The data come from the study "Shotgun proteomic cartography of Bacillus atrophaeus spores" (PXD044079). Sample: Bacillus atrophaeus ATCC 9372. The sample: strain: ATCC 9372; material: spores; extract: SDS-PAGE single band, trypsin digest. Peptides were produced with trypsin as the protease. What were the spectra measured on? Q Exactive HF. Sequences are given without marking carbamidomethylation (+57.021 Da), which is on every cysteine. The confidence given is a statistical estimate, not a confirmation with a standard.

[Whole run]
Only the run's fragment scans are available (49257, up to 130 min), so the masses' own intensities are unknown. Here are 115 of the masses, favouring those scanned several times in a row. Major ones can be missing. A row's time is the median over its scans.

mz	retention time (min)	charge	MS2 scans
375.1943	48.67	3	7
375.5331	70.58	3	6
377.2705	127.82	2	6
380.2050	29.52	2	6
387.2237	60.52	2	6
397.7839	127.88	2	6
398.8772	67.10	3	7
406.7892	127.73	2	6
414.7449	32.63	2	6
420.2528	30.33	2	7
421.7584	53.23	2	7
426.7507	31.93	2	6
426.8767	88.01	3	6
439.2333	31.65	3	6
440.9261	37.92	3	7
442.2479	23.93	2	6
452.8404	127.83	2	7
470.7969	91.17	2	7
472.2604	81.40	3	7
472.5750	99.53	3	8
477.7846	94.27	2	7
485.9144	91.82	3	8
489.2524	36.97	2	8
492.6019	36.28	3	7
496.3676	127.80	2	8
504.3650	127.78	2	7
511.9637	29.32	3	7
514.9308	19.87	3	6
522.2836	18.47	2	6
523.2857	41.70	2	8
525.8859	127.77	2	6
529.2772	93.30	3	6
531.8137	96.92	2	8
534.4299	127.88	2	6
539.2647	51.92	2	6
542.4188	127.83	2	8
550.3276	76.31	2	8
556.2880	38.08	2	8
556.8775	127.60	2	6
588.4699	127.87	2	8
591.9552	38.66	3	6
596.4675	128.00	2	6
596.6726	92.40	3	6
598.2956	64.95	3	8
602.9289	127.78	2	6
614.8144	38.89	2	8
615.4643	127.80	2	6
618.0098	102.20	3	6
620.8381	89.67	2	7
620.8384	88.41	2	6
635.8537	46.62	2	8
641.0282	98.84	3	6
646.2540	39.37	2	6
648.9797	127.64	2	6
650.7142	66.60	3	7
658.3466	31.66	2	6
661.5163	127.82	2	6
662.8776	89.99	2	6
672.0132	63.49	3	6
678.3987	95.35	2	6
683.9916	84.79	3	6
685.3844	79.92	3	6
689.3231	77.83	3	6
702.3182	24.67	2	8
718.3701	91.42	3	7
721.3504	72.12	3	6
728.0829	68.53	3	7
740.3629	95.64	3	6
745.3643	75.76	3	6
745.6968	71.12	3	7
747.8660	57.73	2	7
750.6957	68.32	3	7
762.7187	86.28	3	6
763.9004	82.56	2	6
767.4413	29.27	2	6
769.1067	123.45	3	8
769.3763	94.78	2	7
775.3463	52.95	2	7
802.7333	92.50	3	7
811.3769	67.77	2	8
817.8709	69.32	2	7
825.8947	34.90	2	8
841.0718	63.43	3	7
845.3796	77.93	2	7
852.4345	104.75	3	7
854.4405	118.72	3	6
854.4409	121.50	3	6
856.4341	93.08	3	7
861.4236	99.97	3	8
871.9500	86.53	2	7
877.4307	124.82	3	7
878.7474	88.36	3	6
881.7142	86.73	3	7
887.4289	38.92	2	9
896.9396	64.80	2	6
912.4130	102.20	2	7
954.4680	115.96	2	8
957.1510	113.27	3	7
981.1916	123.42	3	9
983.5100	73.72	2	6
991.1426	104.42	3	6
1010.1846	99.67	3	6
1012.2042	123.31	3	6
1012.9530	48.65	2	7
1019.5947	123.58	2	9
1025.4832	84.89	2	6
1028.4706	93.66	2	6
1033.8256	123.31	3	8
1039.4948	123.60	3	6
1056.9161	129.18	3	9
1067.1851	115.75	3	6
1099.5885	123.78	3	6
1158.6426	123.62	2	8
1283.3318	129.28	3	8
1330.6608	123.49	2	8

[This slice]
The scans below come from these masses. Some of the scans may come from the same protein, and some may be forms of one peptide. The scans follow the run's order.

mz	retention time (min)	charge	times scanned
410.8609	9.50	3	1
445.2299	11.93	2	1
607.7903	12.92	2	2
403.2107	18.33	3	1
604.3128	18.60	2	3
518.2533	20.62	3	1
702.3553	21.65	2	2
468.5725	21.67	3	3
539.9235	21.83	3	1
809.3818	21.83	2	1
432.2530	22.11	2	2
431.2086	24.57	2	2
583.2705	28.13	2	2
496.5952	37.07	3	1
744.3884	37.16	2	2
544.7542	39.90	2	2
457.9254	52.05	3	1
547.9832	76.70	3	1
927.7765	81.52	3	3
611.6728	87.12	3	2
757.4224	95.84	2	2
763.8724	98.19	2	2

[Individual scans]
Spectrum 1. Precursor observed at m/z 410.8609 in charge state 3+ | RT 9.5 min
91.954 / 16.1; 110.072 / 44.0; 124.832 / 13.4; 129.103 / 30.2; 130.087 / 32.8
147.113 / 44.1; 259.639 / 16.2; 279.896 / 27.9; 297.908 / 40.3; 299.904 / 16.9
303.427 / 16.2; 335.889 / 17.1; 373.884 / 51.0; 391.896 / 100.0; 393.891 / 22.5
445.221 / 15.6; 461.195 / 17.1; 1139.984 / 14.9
Ranked matches:
1. HM[Oxidation]QGSGVHAYK 90%
Fragment ions: 147.113 -> y1, 110.072 -> Imm-H, 130.087 -> y1-NH3, 129.103 -> y1-H2O, 461.195 -> b9^2+, 259.639 -> y4^2+

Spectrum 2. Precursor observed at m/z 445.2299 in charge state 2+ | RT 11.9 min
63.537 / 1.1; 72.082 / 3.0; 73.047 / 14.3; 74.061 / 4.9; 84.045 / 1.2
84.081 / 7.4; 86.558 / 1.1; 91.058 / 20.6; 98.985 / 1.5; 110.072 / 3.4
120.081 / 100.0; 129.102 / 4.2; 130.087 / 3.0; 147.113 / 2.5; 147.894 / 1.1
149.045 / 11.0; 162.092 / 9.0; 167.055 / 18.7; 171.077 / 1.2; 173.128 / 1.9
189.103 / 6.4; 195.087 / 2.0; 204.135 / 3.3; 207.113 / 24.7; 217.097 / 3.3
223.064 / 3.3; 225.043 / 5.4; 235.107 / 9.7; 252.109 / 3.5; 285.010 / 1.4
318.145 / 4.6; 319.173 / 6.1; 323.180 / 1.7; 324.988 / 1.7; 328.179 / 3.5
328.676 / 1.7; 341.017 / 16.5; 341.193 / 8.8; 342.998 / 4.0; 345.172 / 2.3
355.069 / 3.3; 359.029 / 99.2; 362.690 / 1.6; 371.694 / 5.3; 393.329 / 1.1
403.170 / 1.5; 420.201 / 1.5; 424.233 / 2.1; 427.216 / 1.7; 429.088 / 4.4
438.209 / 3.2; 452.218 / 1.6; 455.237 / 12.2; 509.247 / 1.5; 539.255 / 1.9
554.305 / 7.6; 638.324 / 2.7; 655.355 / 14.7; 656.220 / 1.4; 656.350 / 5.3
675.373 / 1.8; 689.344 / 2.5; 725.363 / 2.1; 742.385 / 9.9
Ranked matches:
1. FSTVNHGK 99%
Fragment ions: 120.081 -> Imm-F, 207.113 -> a2, 655.355 -> y6, 455.237 -> y4, 742.385 -> y7, 235.107 -> b2, 341.193 -> y3, 554.305 -> y5, 84.081 -> Imm-K-NH3, 319.173 -> y6-H2O^2+, 371.694 -> y7^2+, 74.061 -> Imm-T, 318.145 -> b3-H2O, 129.102 -> y1-H2O, 328.179 -> y6^2+, 252.109 -> NH internal, 110.072 -> Imm-H, 204.135 -> y2, 217.097 -> b2-H2O, 438.209 -> y4-NH3, 72.082 -> Imm-V, 130.087 -> y1-NH3, 638.324 -> y6-NH3, 147.113 -> y1, 725.363 -> y7-NH3, 195.087 -> HG internal, 323.180 -> y3-H2O, 362.690 -> y7-H2O^2+

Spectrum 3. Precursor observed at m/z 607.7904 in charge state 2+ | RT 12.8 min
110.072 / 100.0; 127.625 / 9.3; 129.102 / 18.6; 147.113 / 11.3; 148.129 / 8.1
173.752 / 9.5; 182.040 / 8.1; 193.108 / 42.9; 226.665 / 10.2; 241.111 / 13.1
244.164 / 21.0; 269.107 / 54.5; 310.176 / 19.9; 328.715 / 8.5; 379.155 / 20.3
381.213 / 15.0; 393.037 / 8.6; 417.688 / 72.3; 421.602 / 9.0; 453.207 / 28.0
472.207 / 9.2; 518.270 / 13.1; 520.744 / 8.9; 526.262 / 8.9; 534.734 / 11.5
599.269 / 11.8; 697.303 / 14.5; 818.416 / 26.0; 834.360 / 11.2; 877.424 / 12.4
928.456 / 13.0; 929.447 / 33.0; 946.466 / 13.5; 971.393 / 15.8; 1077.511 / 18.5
Ranked matches:
1. HMQGSGVHAYK 99%
Fragment ions: 110.072 -> Imm-H, 417.688 -> b8^2+, 269.107 -> b2, 929.447 -> y9-NH3, 453.207 -> b9^2+, 818.416 -> y8, 379.155 -> b3-H2O, 310.176 -> y2, 129.102 -> y1-H2O, 1077.511 -> y10, 381.213 -> y3, 697.303 -> b7, 946.466 -> y9, 241.111 -> a2, 518.270 -> y4, 928.456 -> y9-H2O, 599.269 -> precursor-NH3^2+, 534.734 -> b10^2+, 147.113 -> y1, 834.360 -> b8

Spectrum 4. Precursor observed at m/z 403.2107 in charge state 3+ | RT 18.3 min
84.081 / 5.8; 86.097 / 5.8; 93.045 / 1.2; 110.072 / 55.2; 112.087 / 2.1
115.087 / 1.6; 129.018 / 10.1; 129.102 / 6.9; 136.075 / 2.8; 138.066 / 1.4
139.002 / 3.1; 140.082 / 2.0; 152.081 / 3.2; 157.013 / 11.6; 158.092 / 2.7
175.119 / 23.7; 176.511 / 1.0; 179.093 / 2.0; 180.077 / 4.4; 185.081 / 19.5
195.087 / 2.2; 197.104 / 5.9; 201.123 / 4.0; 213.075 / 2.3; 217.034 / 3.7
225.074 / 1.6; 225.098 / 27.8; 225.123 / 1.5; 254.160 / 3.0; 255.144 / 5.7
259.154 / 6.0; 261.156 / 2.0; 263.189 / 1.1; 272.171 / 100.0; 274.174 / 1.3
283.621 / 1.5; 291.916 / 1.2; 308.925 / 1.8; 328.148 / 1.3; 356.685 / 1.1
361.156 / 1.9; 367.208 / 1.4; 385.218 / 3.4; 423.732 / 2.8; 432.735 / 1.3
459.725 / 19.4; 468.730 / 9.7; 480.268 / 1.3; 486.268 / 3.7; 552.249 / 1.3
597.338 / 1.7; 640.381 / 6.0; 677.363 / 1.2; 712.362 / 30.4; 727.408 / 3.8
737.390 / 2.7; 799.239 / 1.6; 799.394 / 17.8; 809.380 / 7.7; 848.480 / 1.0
Ranked matches:
1. HSPETLRDPR 90%
Fragment ions: 272.171 -> y2, 110.072 -> Imm-H, 712.362 -> PETLRD internal, 225.098 -> b2, 175.119 -> y1, 459.725 -> b8-H2O^2+, 468.730 -> b8^2+, 197.104 -> a2, 86.097 -> Imm-L/I, 255.144 -> y2-NH3, 486.268 -> TLRD internal, 385.218 -> LRD internal, 254.160 -> y2-H2O, 158.092 -> y1-NH3, 112.087 -> Imm-R-NH3, 597.338 -> PETLR internal, 328.148 -> PET internal

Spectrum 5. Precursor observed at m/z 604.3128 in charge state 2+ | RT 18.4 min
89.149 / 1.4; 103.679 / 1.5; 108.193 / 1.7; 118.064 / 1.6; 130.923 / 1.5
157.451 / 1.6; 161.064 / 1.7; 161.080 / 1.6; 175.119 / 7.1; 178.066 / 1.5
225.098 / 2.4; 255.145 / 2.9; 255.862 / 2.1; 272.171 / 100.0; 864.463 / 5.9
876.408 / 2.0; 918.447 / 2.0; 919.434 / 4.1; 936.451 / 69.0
The same neutral mass as scan 4, at another charge and at about the same time. The peaks in common include that scan's b2, y1 and y2.
Ranked matches:
1. HSPETLRDPR 90%
Fragment ions: 272.171 -> y2, 936.451 -> b8, 175.119 -> y1, 919.434 -> b8-NH3, 255.145 -> y2-NH3, 225.098 -> b2, 918.447 -> b8-H2O

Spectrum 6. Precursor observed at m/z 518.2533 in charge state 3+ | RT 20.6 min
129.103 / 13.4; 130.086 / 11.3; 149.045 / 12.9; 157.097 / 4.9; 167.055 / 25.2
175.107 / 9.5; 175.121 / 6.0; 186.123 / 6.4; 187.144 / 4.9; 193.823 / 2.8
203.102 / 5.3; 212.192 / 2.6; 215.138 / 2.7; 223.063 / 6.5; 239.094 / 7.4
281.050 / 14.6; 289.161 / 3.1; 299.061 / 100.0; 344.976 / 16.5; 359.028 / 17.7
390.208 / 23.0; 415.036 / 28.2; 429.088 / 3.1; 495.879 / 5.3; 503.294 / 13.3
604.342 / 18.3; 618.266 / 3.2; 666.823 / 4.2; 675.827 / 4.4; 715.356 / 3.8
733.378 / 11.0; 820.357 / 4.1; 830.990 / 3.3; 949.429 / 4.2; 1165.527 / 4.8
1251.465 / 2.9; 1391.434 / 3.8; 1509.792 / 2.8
Ranked matches:
1. TTGKSESEETLTNR 99%
Fragment ions: 390.208 -> y3, 604.342 -> y5, 503.294 -> y4, 733.378 -> y6, 175.107 -> a2, 175.121 -> y1, 203.102 -> b2, 1165.527 -> y10, 675.827 -> y12^2+, 666.823 -> y12-H2O^2+, 820.357 -> b8, 289.161 -> y2

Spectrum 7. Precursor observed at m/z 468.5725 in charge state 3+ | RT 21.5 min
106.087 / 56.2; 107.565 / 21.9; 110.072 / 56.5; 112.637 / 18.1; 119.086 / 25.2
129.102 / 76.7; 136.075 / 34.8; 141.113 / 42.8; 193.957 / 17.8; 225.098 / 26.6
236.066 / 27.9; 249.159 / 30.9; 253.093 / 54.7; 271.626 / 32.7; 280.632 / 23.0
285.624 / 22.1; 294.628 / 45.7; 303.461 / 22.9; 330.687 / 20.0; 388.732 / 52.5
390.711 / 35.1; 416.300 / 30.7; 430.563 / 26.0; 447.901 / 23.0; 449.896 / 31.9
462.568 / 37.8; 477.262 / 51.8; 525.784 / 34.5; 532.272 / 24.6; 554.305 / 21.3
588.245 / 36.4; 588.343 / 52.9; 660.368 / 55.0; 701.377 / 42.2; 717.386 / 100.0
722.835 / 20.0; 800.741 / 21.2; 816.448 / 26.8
Ranked matches:
1. DHTPHVEGDLKR 99%
Fragment ions: 717.386 -> y6, 110.072 -> Imm-H, 253.093 -> b2, 588.343 -> y5, 477.262 -> y8^2+, 294.628 -> b5^2+, 462.568 -> precursor-H2O^3+, 588.245 -> b5, 525.784 -> y9^2+, 416.300 -> y3, 816.448 -> y7, 225.098 -> a2, 285.624 -> b5-H2O^2+

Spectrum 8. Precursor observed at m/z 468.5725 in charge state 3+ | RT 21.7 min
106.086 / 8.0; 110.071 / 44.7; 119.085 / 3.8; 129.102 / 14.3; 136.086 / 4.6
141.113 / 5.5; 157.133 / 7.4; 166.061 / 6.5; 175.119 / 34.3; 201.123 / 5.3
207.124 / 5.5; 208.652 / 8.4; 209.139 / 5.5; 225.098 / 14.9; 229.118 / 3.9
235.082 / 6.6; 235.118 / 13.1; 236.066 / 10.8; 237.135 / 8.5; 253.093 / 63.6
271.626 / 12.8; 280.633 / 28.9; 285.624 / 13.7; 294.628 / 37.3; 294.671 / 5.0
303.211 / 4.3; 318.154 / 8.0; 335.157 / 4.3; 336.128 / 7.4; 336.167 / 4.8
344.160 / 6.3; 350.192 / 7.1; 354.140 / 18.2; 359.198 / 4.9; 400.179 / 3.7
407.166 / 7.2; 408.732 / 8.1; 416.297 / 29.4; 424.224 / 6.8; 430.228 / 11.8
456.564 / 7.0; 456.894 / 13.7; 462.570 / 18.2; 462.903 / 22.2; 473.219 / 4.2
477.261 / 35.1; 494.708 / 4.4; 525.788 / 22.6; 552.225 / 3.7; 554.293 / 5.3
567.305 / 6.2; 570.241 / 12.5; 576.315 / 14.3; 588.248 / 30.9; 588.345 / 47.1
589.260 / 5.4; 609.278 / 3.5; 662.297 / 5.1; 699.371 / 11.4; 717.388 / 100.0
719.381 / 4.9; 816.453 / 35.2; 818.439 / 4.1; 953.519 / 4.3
Same precursor as scan 7 and at about the same time. Recurring here: scan 7's b5, b5^2+, y3, y5, y6, y7, y8^2+ and y9^2+.
Ranked matches:
1. DHTPHVEGDLKR 99%
Fragment ions: 717.388 -> y6, 253.093 -> b2, 588.345 -> y5, 110.071 -> Imm-H, 294.628 -> b5^2+, 816.453 -> y7, 477.261 -> y8^2+, 175.119 -> y1, 588.248 -> b5, 416.297 -> y3, 525.788 -> y9^2+, 462.903 -> precursor-H2O^3+ isotope, 354.140 -> b3, 462.570 -> precursor-H2O^3+, 225.098 -> a2, 576.315 -> y10^2+, 285.624 -> b5-H2O^2+, 235.118 -> PH internal, 570.241 -> b5-H2O, 430.228 -> y11^3+, 699.371 -> y6-H2O, 237.135 -> HV internal, 208.652 -> y3^2+, 408.732 -> y7^2+, 318.154 -> HTP-H2O internal, 336.128 -> b3-H2O, 350.192 -> y6-H2O^2+, 235.082 -> b2-H2O, 344.160 -> b6^2+, 567.305 -> y10-H2O^2+, 207.124 -> PH-CO internal, 209.139 -> HV-CO internal, 201.123 -> VE-CO internal, 359.198 -> y6^2+, 336.167 -> HTP internal, 494.708 -> b9^2+, 953.519 -> y8, 335.157 -> b6-H2O^2+, 303.211 -> y2, 229.118 -> VE internal

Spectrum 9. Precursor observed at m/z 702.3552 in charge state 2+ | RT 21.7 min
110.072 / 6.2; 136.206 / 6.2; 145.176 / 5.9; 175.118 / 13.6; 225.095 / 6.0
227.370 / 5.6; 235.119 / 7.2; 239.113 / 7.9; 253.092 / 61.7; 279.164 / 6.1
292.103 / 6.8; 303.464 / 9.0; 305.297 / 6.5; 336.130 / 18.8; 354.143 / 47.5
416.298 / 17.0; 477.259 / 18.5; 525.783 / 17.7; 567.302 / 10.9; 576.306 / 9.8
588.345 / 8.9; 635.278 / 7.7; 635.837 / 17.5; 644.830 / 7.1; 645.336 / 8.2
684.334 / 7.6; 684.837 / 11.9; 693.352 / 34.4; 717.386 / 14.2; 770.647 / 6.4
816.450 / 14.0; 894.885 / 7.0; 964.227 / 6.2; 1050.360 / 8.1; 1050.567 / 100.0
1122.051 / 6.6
Same neutral mass as scan 7, in a different charge state and at about the same time. The peaks in common include that scan's b2, y3, y5, y6, y7, y8^2+ and y9^2+.
Ranked matches:
1. DHTPHVEGDLKR 99%
Fragment ions: 1050.567 -> y9, 253.092 -> b2, 354.143 -> b3, 693.352 -> precursor-H2O^2+, 336.130 -> b3-H2O, 477.259 -> y8^2+, 525.783 -> y9^2+, 635.837 -> y11-H2O^2+, 416.298 -> y3, 717.386 -> y6, 816.450 -> y7, 175.118 -> y1, 567.302 -> y10-H2O^2+, 576.306 -> y10^2+, 588.345 -> y5, 645.336 -> y11^2+ isotope, 239.113 -> HT internal, 635.278 -> PHVEGD internal, 235.119 -> PH internal, 644.830 -> y11^2+, 110.072 -> Imm-H, 225.095 -> a2

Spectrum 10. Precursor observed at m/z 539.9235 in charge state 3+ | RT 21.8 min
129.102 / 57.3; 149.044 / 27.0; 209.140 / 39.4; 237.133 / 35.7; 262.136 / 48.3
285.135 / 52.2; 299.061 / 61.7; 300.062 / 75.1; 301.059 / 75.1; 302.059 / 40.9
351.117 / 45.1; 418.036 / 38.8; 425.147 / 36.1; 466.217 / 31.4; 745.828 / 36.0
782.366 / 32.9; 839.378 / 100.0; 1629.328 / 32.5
Ranked matches:
1. HVATNQQGGQMQYR 90%
Fragment ions: 839.378 -> y7, 262.136 -> b5^2+, 209.140 -> a2, 237.133 -> b2, 782.366 -> y6

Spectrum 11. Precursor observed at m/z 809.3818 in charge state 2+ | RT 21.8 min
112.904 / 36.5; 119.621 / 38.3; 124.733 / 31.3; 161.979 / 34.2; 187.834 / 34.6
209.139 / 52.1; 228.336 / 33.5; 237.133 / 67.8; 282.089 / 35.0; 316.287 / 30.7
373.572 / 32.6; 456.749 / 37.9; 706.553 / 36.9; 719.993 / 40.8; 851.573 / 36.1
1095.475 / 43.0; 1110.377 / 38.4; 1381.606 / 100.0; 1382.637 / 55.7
Ranked matches:
1. HVATNQQGGQMQYR 60%
Fragment ions: 1381.606 -> y12, 237.133 -> b2, 209.139 -> a2

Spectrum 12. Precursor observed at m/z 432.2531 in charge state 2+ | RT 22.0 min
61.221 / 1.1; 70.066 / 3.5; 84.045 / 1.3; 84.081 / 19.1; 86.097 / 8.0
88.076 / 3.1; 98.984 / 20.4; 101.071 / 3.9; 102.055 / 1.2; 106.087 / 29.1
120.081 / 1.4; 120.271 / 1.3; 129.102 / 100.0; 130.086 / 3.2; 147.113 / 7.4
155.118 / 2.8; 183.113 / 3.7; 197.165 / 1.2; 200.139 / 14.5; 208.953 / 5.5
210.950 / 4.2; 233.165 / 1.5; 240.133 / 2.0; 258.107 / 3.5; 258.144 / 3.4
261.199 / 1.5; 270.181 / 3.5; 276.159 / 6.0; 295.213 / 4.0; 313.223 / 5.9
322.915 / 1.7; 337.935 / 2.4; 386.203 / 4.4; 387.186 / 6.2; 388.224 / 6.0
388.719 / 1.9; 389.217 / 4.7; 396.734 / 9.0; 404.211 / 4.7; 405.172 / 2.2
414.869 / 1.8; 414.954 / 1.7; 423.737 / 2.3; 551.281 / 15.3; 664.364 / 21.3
Ranked matches:
1. AKLFQEK 99%
Fragment ions: 129.102 -> y1-H2O, 664.364 -> y5, 84.081 -> Imm-K-NH3, 551.281 -> y4, 200.139 -> b2, 396.734 -> y6^2+, 86.097 -> Imm-L/I, 147.113 -> y1, 387.186 -> y3-NH3, 388.224 -> y6-NH3^2+, 276.159 -> y2, 313.223 -> b3, 389.217 -> LFQ internal, 404.211 -> y3, 386.203 -> y3-H2O, 295.213 -> b3-H2O, 101.071 -> Imm-Q, 183.113 -> b2-NH3, 258.144 -> y2-H2O, 130.086 -> y1-NH3, 423.737 -> precursor-NH3^2+, 120.081 -> Imm-F, 84.045 -> Imm-E-H2O, 102.055 -> Imm-E

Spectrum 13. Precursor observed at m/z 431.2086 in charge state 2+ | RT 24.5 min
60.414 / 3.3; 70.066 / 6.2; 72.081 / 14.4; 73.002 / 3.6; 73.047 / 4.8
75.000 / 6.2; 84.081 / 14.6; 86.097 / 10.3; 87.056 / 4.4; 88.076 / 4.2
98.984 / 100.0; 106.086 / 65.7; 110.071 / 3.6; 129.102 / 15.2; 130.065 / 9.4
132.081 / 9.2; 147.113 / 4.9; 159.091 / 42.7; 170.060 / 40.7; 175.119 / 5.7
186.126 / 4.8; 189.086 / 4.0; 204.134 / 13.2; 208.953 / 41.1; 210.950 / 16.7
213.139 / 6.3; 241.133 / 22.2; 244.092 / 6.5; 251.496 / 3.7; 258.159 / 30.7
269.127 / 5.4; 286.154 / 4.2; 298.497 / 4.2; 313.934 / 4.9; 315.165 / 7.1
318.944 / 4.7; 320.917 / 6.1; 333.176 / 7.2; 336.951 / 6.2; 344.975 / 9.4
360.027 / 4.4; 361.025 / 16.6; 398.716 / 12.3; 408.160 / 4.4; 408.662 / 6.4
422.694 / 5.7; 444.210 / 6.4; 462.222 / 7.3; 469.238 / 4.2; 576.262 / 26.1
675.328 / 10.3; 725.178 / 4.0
Ranked matches:
1. WVNEEGK 99%
Fragment ions: 159.091 -> Imm-W, 258.159 -> a2, 576.262 -> y5, 129.102 -> y1-H2O, 84.081 -> Imm-K-NH3, 72.081 -> Imm-V, 204.134 -> y2, 675.328 -> y6, 462.222 -> y4, 333.176 -> y3, 315.165 -> y3-H2O, 444.210 -> y4-H2O, 422.694 -> precursor-NH3^2+, 147.113 -> y1, 87.056 -> Imm-N, 286.154 -> b2

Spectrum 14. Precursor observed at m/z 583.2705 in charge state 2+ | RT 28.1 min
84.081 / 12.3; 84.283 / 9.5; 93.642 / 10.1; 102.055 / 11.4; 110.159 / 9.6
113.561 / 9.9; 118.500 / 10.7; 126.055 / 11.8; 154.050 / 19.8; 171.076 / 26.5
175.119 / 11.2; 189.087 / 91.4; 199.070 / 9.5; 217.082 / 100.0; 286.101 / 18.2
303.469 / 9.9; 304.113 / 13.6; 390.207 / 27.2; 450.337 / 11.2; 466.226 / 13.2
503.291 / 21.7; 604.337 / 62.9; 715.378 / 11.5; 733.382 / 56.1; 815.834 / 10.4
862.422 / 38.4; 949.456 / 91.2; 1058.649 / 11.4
Against scan 6, the neutral mass is about 387.21 Da lighter. The peaks in common include that scan's y1, y3, y4, y5 and y6.
Ranked matches:
1. SESEETLTNR 99%
Fragment ions: 217.082 -> b2, 189.087 -> a2, 949.456 -> y8, 604.337 -> y5, 733.382 -> y6, 862.422 -> y7, 390.207 -> y3, 503.291 -> y4, 286.101 -> b3-H2O, 304.113 -> b3, 466.226 -> y8-H2O^2+, 715.378 -> y6-H2O, 102.055 -> Imm-E, 175.119 -> y1, 199.070 -> b2-H2O

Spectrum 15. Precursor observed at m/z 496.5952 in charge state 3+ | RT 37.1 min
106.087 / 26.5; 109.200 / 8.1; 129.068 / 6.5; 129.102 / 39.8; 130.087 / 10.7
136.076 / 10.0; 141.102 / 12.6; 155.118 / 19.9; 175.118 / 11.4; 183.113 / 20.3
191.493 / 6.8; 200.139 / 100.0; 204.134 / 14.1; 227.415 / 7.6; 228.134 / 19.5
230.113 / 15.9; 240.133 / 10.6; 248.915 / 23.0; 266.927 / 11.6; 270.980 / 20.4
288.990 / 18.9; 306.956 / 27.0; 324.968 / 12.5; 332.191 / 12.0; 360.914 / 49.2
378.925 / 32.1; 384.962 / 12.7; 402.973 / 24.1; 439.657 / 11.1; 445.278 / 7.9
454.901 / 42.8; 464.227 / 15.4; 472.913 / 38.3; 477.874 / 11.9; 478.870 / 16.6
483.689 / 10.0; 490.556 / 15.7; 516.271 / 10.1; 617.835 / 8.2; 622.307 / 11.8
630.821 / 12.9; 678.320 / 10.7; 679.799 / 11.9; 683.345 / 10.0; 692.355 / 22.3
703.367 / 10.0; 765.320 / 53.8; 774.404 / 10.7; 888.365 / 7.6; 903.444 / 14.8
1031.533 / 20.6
Ranked matches:
1. NLTQKEAEEIQGK 99%
Fragment ions: 200.139 -> a2, 129.102 -> y1-H2O, 1031.533 -> y9, 228.134 -> b2, 903.444 -> y8, 204.134 -> y2, 630.821 -> y11^2+, 332.191 -> y3, 622.307 -> y11-NH3^2+, 130.087 -> y1-NH3, 774.404 -> y7, 516.271 -> y9^2+, 703.367 -> y6, 445.278 -> y4

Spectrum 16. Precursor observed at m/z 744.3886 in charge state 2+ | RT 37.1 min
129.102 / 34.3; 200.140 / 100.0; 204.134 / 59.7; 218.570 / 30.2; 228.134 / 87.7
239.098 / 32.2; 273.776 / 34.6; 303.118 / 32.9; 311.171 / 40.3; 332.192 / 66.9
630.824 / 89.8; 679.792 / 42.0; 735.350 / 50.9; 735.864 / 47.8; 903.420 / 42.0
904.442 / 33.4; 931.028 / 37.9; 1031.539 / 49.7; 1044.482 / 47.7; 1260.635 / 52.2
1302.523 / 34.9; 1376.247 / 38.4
The same neutral mass as scan 15, at another charge and at about the same time. The peaks in common include scan 15's b2, y2, y3, y9 and y11^2+.
Ranked matches:
1. NLTQKEAEEIQGK 90%
Fragment ions: 200.140 -> a2, 630.824 -> y11^2+, 228.134 -> b2, 332.192 -> y3, 204.134 -> y2, 1260.635 -> y11, 1031.539 -> y9, 311.171 -> b3-H2O, 129.102 -> y1-H2O

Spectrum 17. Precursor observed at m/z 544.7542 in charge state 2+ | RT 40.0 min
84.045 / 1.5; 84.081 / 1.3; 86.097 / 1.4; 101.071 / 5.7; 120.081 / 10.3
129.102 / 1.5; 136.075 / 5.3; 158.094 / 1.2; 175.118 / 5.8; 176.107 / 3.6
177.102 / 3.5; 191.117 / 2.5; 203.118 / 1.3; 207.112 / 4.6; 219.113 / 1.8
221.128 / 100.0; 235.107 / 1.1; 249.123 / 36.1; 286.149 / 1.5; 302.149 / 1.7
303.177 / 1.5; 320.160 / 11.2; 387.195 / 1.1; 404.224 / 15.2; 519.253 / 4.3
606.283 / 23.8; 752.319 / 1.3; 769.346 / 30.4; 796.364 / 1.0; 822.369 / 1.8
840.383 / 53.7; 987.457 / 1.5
Ranked matches:
1. TFAYSDTQR 99%
Fragment ions: 221.128 -> a2, 840.383 -> y7, 249.123 -> b2, 769.346 -> y6, 606.283 -> y5, 404.224 -> y3, 320.160 -> b3, 120.081 -> Imm-F, 175.118 -> y1, 101.071 -> Imm-Q, 136.075 -> Imm-Y, 207.112 -> AY-CO internal, 519.253 -> y4, 191.117 -> FA-CO internal, 822.369 -> y7-H2O, 219.113 -> FA internal, 302.149 -> b3-H2O, 303.177 -> y2, 987.457 -> y8, 286.149 -> y2-NH3, 84.045 -> Imm-Q-NH3, 752.319 -> y6-NH3, 158.094 -> y1-NH3, 235.107 -> AY internal, 387.195 -> y3-NH3

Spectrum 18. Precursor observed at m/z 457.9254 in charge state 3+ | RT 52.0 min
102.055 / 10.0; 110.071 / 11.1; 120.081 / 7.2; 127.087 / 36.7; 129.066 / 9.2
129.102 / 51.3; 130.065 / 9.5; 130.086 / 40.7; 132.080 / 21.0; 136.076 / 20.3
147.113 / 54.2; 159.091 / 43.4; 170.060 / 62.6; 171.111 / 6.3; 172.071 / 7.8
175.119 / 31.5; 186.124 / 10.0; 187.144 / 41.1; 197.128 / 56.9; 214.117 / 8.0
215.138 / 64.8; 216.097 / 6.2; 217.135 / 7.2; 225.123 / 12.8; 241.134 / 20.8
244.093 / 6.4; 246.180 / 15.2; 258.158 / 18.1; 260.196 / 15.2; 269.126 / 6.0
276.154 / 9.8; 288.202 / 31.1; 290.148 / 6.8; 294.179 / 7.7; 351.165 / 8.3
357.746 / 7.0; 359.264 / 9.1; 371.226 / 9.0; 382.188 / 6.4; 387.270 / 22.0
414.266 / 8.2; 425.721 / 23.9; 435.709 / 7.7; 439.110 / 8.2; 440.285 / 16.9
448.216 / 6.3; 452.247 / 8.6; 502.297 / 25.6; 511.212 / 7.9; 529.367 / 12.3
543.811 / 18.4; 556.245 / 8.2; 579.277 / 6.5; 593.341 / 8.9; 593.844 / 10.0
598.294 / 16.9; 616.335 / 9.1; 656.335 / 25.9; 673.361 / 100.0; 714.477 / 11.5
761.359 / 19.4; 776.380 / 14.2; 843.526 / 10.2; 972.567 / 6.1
Against scan 13, the neutral mass is about 510.35 Da heavier. Recurring here: scan 13's y1. Moved by the same mass: scan 13's y2 to 714.477 (y7 here), y3 to 843.526 (y8 here), y4 to 972.567 (y9 here).
Ranked matches:
1. WVNEEGKAVLVK 99%
Fragment ions: 147.113 -> y1, 129.102 -> y1-H2O, 159.091 -> Imm-W, 130.086 -> y1-NH3, 543.811 -> y10^2+, 258.158 -> a2, 246.180 -> y2, 529.367 -> y5, 714.477 -> y7, 843.526 -> y8, 102.055 -> Imm-E, 593.844 -> y11^2+ isotope, 359.264 -> y3, 593.341 -> y11^2+, 452.247 -> precursor-NH3^3+, 357.746 -> y7^2+, 382.188 -> b3-H2O, 972.567 -> y9

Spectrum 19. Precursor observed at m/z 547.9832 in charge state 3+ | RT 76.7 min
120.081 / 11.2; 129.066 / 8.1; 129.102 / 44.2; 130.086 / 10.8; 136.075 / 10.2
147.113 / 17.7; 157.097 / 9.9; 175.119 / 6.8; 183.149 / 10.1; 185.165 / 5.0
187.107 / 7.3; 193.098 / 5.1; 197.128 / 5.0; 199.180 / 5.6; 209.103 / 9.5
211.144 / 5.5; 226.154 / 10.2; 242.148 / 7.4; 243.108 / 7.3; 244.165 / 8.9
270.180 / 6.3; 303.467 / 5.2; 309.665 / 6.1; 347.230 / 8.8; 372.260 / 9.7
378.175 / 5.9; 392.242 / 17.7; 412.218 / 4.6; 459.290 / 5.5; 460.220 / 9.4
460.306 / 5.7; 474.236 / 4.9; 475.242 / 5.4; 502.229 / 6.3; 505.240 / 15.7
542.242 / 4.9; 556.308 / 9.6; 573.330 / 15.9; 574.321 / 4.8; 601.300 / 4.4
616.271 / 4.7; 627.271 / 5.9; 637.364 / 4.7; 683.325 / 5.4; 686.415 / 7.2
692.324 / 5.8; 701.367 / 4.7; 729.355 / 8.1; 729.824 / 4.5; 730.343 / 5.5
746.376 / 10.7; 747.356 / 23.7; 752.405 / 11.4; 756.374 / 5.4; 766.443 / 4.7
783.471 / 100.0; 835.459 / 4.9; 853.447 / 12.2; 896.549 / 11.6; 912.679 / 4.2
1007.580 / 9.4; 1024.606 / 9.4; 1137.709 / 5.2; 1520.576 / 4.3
Ranked matches:
1. VGANYLQLPINSPKK 99%
Fragment ions: 783.471 -> y7, 129.102 -> a2, 392.242 -> y7^2+, 147.113 -> y1, 573.330 -> y5, 505.240 -> b5, 896.549 -> y8, 130.086 -> y1-NH3, 746.376 -> b7, 226.154 -> PK internal, 136.075 -> Imm-Y, 183.149 -> LP-CO internal, 157.097 -> b2, 372.260 -> y3, 556.308 -> y5-NH3, 1007.580 -> y9-NH3, 1024.606 -> y9, 129.066 -> GA internal, 729.355 -> b7-NH3, 242.148 -> LQ internal, 243.108 -> GAN internal, 686.415 -> y6, 459.290 -> y4, 211.144 -> LP internal, 1137.709 -> y10, 766.443 -> y7-NH3, 637.364 -> PINSPK internal, 412.218 -> PINS internal, 601.300 -> b6-NH3

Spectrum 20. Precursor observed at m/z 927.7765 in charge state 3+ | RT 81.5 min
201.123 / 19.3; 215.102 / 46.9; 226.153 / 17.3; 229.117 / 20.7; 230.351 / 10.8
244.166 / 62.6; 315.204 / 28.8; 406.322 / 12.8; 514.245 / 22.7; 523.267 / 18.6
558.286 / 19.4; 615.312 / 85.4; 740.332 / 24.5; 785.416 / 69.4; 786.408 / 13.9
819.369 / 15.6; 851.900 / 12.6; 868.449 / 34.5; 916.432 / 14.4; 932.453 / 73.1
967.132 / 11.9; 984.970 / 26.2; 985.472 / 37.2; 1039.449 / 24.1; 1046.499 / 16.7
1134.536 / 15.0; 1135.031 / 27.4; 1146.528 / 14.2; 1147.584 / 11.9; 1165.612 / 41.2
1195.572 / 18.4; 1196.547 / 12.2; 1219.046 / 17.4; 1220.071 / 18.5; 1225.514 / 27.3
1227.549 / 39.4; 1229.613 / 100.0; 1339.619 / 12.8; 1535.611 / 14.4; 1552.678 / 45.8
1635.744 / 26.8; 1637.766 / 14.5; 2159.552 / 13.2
Ranked matches:
1. VDIGEGQNPHVNYEPSIM[Oxidation]GGLNEAPK 90%
Fragment ions: 1229.613 -> y12, 615.312 -> y12^2+, 932.453 -> y9, 785.416 -> y8, 244.166 -> y2, 215.102 -> b2, 1552.678 -> b14, 1165.612 -> y12-CH4SO, 1227.549 -> y23^2+, 985.472 -> y18^2+ isotope, 868.449 -> y9-CH4SO, 315.204 -> y3, 1135.031 -> y21^2+ isotope, 1635.744 -> y15, 984.970 -> y18^2+, 740.332 -> PHVNYE internal, 514.245 -> b5, 229.117 -> DI internal, 558.286 -> y5, 201.123 -> SI internal, 523.267 -> y10^2+, 1195.572 -> y23-CH4SO^2+, 1219.046 -> y23-NH3^2+, 226.153 -> y2-H2O, 1134.536 -> y21^2+, 916.432 -> b17-H2O^2+

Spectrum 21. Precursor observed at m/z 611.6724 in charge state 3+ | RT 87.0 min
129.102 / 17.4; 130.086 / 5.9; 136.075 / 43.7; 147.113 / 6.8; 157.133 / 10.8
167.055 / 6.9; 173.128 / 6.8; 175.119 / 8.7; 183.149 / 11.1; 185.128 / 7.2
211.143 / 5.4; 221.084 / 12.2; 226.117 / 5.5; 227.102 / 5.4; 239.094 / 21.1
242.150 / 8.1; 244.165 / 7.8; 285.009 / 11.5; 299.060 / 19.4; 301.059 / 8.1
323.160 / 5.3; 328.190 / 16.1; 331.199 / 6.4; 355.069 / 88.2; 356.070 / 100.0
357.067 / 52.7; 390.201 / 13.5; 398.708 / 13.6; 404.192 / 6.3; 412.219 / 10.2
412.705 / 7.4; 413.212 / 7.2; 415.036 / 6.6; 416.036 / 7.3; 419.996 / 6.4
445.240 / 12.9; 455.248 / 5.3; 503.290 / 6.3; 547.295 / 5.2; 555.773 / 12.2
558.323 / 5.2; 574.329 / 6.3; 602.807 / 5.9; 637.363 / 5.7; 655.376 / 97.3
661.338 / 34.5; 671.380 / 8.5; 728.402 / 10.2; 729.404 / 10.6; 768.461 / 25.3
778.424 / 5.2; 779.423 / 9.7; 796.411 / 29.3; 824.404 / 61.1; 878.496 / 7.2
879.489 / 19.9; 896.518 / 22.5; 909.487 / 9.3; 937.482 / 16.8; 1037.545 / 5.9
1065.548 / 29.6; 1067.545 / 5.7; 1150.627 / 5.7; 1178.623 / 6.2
Ranked matches:
1. YRVGANYLQLPINSPK 99%
Fragment ions: 655.376 -> y6, 824.404 -> b7, 136.075 -> Imm-Y, 661.338 -> b6, 1065.548 -> b9, 796.411 -> a7, 768.461 -> y7, 896.518 -> y8, 879.489 -> y8-NH3, 129.102 -> y1-H2O, 937.482 -> b8, 328.190 -> y6^2+, 445.240 -> y4, 183.149 -> LP-CO internal, 412.219 -> PINS internal, 909.487 -> a8, 242.150 -> LQ internal, 244.165 -> y2, 412.705 -> b7^2+, 147.113 -> y1, 331.199 -> y3, 404.192 -> b7-NH3^2+, 1178.623 -> b10, 130.086 -> y1-NH3, 1037.545 -> a9, 637.363 -> y6-H2O, 1150.627 -> a10, 211.143 -> LP internal, 558.323 -> y5, 547.295 -> b5

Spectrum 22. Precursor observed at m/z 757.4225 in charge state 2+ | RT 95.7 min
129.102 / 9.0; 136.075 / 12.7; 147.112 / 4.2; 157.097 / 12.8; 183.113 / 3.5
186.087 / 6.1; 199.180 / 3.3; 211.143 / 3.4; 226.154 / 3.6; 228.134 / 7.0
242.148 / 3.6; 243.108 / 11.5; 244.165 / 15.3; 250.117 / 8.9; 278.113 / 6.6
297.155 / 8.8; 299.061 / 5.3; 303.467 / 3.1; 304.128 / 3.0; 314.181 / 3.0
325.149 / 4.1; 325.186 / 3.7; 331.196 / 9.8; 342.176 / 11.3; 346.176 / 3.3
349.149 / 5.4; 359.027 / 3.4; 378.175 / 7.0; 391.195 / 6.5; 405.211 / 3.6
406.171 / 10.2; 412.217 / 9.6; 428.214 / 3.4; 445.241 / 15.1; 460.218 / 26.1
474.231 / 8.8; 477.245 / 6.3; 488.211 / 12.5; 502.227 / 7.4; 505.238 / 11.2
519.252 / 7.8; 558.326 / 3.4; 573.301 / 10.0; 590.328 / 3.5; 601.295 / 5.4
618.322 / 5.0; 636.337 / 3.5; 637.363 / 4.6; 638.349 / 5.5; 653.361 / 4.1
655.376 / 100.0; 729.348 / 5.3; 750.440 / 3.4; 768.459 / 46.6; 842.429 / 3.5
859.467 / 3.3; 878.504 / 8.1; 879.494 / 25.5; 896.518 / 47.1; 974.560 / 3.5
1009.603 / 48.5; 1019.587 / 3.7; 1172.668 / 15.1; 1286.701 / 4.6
Compared with scan 19, the neutral mass is about 128.10 Da lighter. Recurring here: that scan's b2, b5 and y1. Moved by the same mass: scan 19's y3 to 244.165 (y2 here), y4 to 331.196 (y3 here), y5 to 445.241 (y4 here), y6 to 558.326 (y5 here), y7 to 655.376 (y6 here).
Ranked matches:
1. VGANYLQLPINSPK 99%
Fragment ions: 655.376 -> y6, 1009.603 -> y9, 896.518 -> y8, 768.459 -> y7, 879.494 -> y8-NH3, 244.165 -> y2, 1172.668 -> y10, 445.241 -> y4, 157.097 -> b2, 136.075 -> Imm-Y, 488.211 -> b5-NH3, 243.108 -> GAN internal, 342.176 -> b4, 505.238 -> b5, 406.171 -> GANY internal, 331.196 -> y3, 412.217 -> PINS internal, 129.102 -> a2, 250.117 -> NY-CO internal, 878.504 -> y8-H2O, 519.252 -> NYLQ internal, 228.134 -> b3, 278.113 -> NY internal, 391.195 -> NYL internal, 477.245 -> a5, 186.087 -> AN internal, 638.349 -> y6-NH3, 601.295 -> b6-NH3, 349.149 -> ANY internal, 729.348 -> b7-NH3, 618.322 -> b6, 1286.701 -> y11, 637.363 -> y6-H2O, 147.112 -> y1, 325.149 -> b4-NH3, 325.186 -> PIN internal, 242.148 -> LQ internal, 405.211 -> YLQ internal, 226.154 -> y2-H2O, 590.328 -> a6, 558.326 -> y5, 428.214 -> y4-NH3, 211.143 -> LP internal, 859.467 -> b8, 314.181 -> a4

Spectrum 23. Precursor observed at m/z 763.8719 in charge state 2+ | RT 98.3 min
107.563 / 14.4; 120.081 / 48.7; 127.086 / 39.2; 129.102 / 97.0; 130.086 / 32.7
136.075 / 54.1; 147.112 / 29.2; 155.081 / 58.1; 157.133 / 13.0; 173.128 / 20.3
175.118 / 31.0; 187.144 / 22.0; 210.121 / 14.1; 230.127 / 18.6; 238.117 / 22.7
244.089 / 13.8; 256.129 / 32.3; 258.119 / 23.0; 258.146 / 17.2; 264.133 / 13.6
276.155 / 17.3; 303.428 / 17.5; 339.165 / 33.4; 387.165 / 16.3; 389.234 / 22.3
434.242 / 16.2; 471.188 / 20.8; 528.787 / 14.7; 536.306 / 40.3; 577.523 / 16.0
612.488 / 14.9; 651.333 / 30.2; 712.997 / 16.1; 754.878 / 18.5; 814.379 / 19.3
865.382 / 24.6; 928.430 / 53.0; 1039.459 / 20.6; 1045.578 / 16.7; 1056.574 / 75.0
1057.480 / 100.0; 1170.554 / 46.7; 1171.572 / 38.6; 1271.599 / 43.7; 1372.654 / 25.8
Ranked matches:
1. GPTTLENYDFLEK 99%
Fragment ions: 1057.480 -> y8, 129.102 -> y1-H2O, 155.081 -> b2, 136.075 -> Imm-Y, 928.430 -> y7, 120.081 -> Imm-F, 1170.554 -> y9, 1271.599 -> y10, 536.306 -> y4, 127.086 -> a2, 339.165 -> b4-H2O, 130.086 -> y1-NH3, 256.129 -> b3, 651.333 -> y5, 147.112 -> y1, 1372.654 -> y11, 238.117 -> b3-H2O, 389.234 -> y3, 1039.459 -> y8-H2O, 754.878 -> precursor-H2O^2+, 276.155 -> y2, 258.146 -> y2-H2O

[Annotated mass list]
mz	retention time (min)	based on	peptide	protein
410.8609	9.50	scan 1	HM[Oxidation]QGSGVHAYK	Catalase (A0ABM5M2Q5)
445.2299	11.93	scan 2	FSTVNHGK	Catalase (A0ABM5M2Q5)
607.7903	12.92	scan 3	HMQGSGVHAYK	Catalase (A0ABM5M2Q5)
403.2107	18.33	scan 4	HSPETLRDPR	Catalase (A0ABM5M2Q5)
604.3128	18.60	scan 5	HSPETLRDPR	Catalase (A0ABM5M2Q5)
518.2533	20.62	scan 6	TTGKSESEETLTNR	Catalase (A0ABM5M2Q5)
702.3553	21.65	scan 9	DHTPHVEGDLKR	Catalase (A0ABM5M2Q5)
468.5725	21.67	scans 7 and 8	DHTPHVEGDLKR	Catalase (A0ABM5M2Q5)
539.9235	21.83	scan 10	HVATNQQGGQMQYR	Catalase (A0ABM5M2Q5)
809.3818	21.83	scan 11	HVATNQQGGQMQYR (uncertain)	Catalase (A0ABM5M2Q5), if the peptide is right
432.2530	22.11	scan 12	AKLFQEK	Catalase (A0ABM5M2Q5)
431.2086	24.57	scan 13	WVNEEGK	Catalase (A0ABM5M2Q5)
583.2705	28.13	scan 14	SESEETLTNR	Catalase (A0ABM5M2Q5)
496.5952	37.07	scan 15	NLTQKEAEEIQGK	Catalase (A0ABM5M2Q5)
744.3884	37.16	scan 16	NLTQKEAEEIQGK	Catalase (A0ABM5M2Q5)
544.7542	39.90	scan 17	TFAYSDTQR	Catalase (A0ABM5M2Q5)
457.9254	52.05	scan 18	WVNEEGKAVLVK	Catalase (A0ABM5M2Q5)
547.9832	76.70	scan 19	VGANYLQLPINSPKK	Catalase (A0ABM5M2Q5)
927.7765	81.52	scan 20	VDIGEGQNPHVNYEPSIM[Oxidation]GGLNEAPK	Catalase (A0ABM5M2Q5)
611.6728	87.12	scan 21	YRVGANYLQLPINSPK	Catalase (A0ABM5M2Q5)
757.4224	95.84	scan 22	VGANYLQLPINSPK	Catalase (A0ABM5M2Q5)
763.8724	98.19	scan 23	GPTTLENYDFLEK	Catalase (A0ABM5M2Q5)

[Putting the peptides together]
- Scans 1, 2, 3, 4, 5, 6, 7, 8, 9, 10, 12, 13, 14, 15, 16, 17, 18, 19, 20, 21, 22 and 23: 17 peptides of Catalase (BATR1942_17275, A0ABM5M2Q5). These scans cover residues 25-38, 56-68, 110-116, 126-143, 224-246, 257-269, 368-433 and 437-448 of its 547 residues. Scan 11 may belong here too.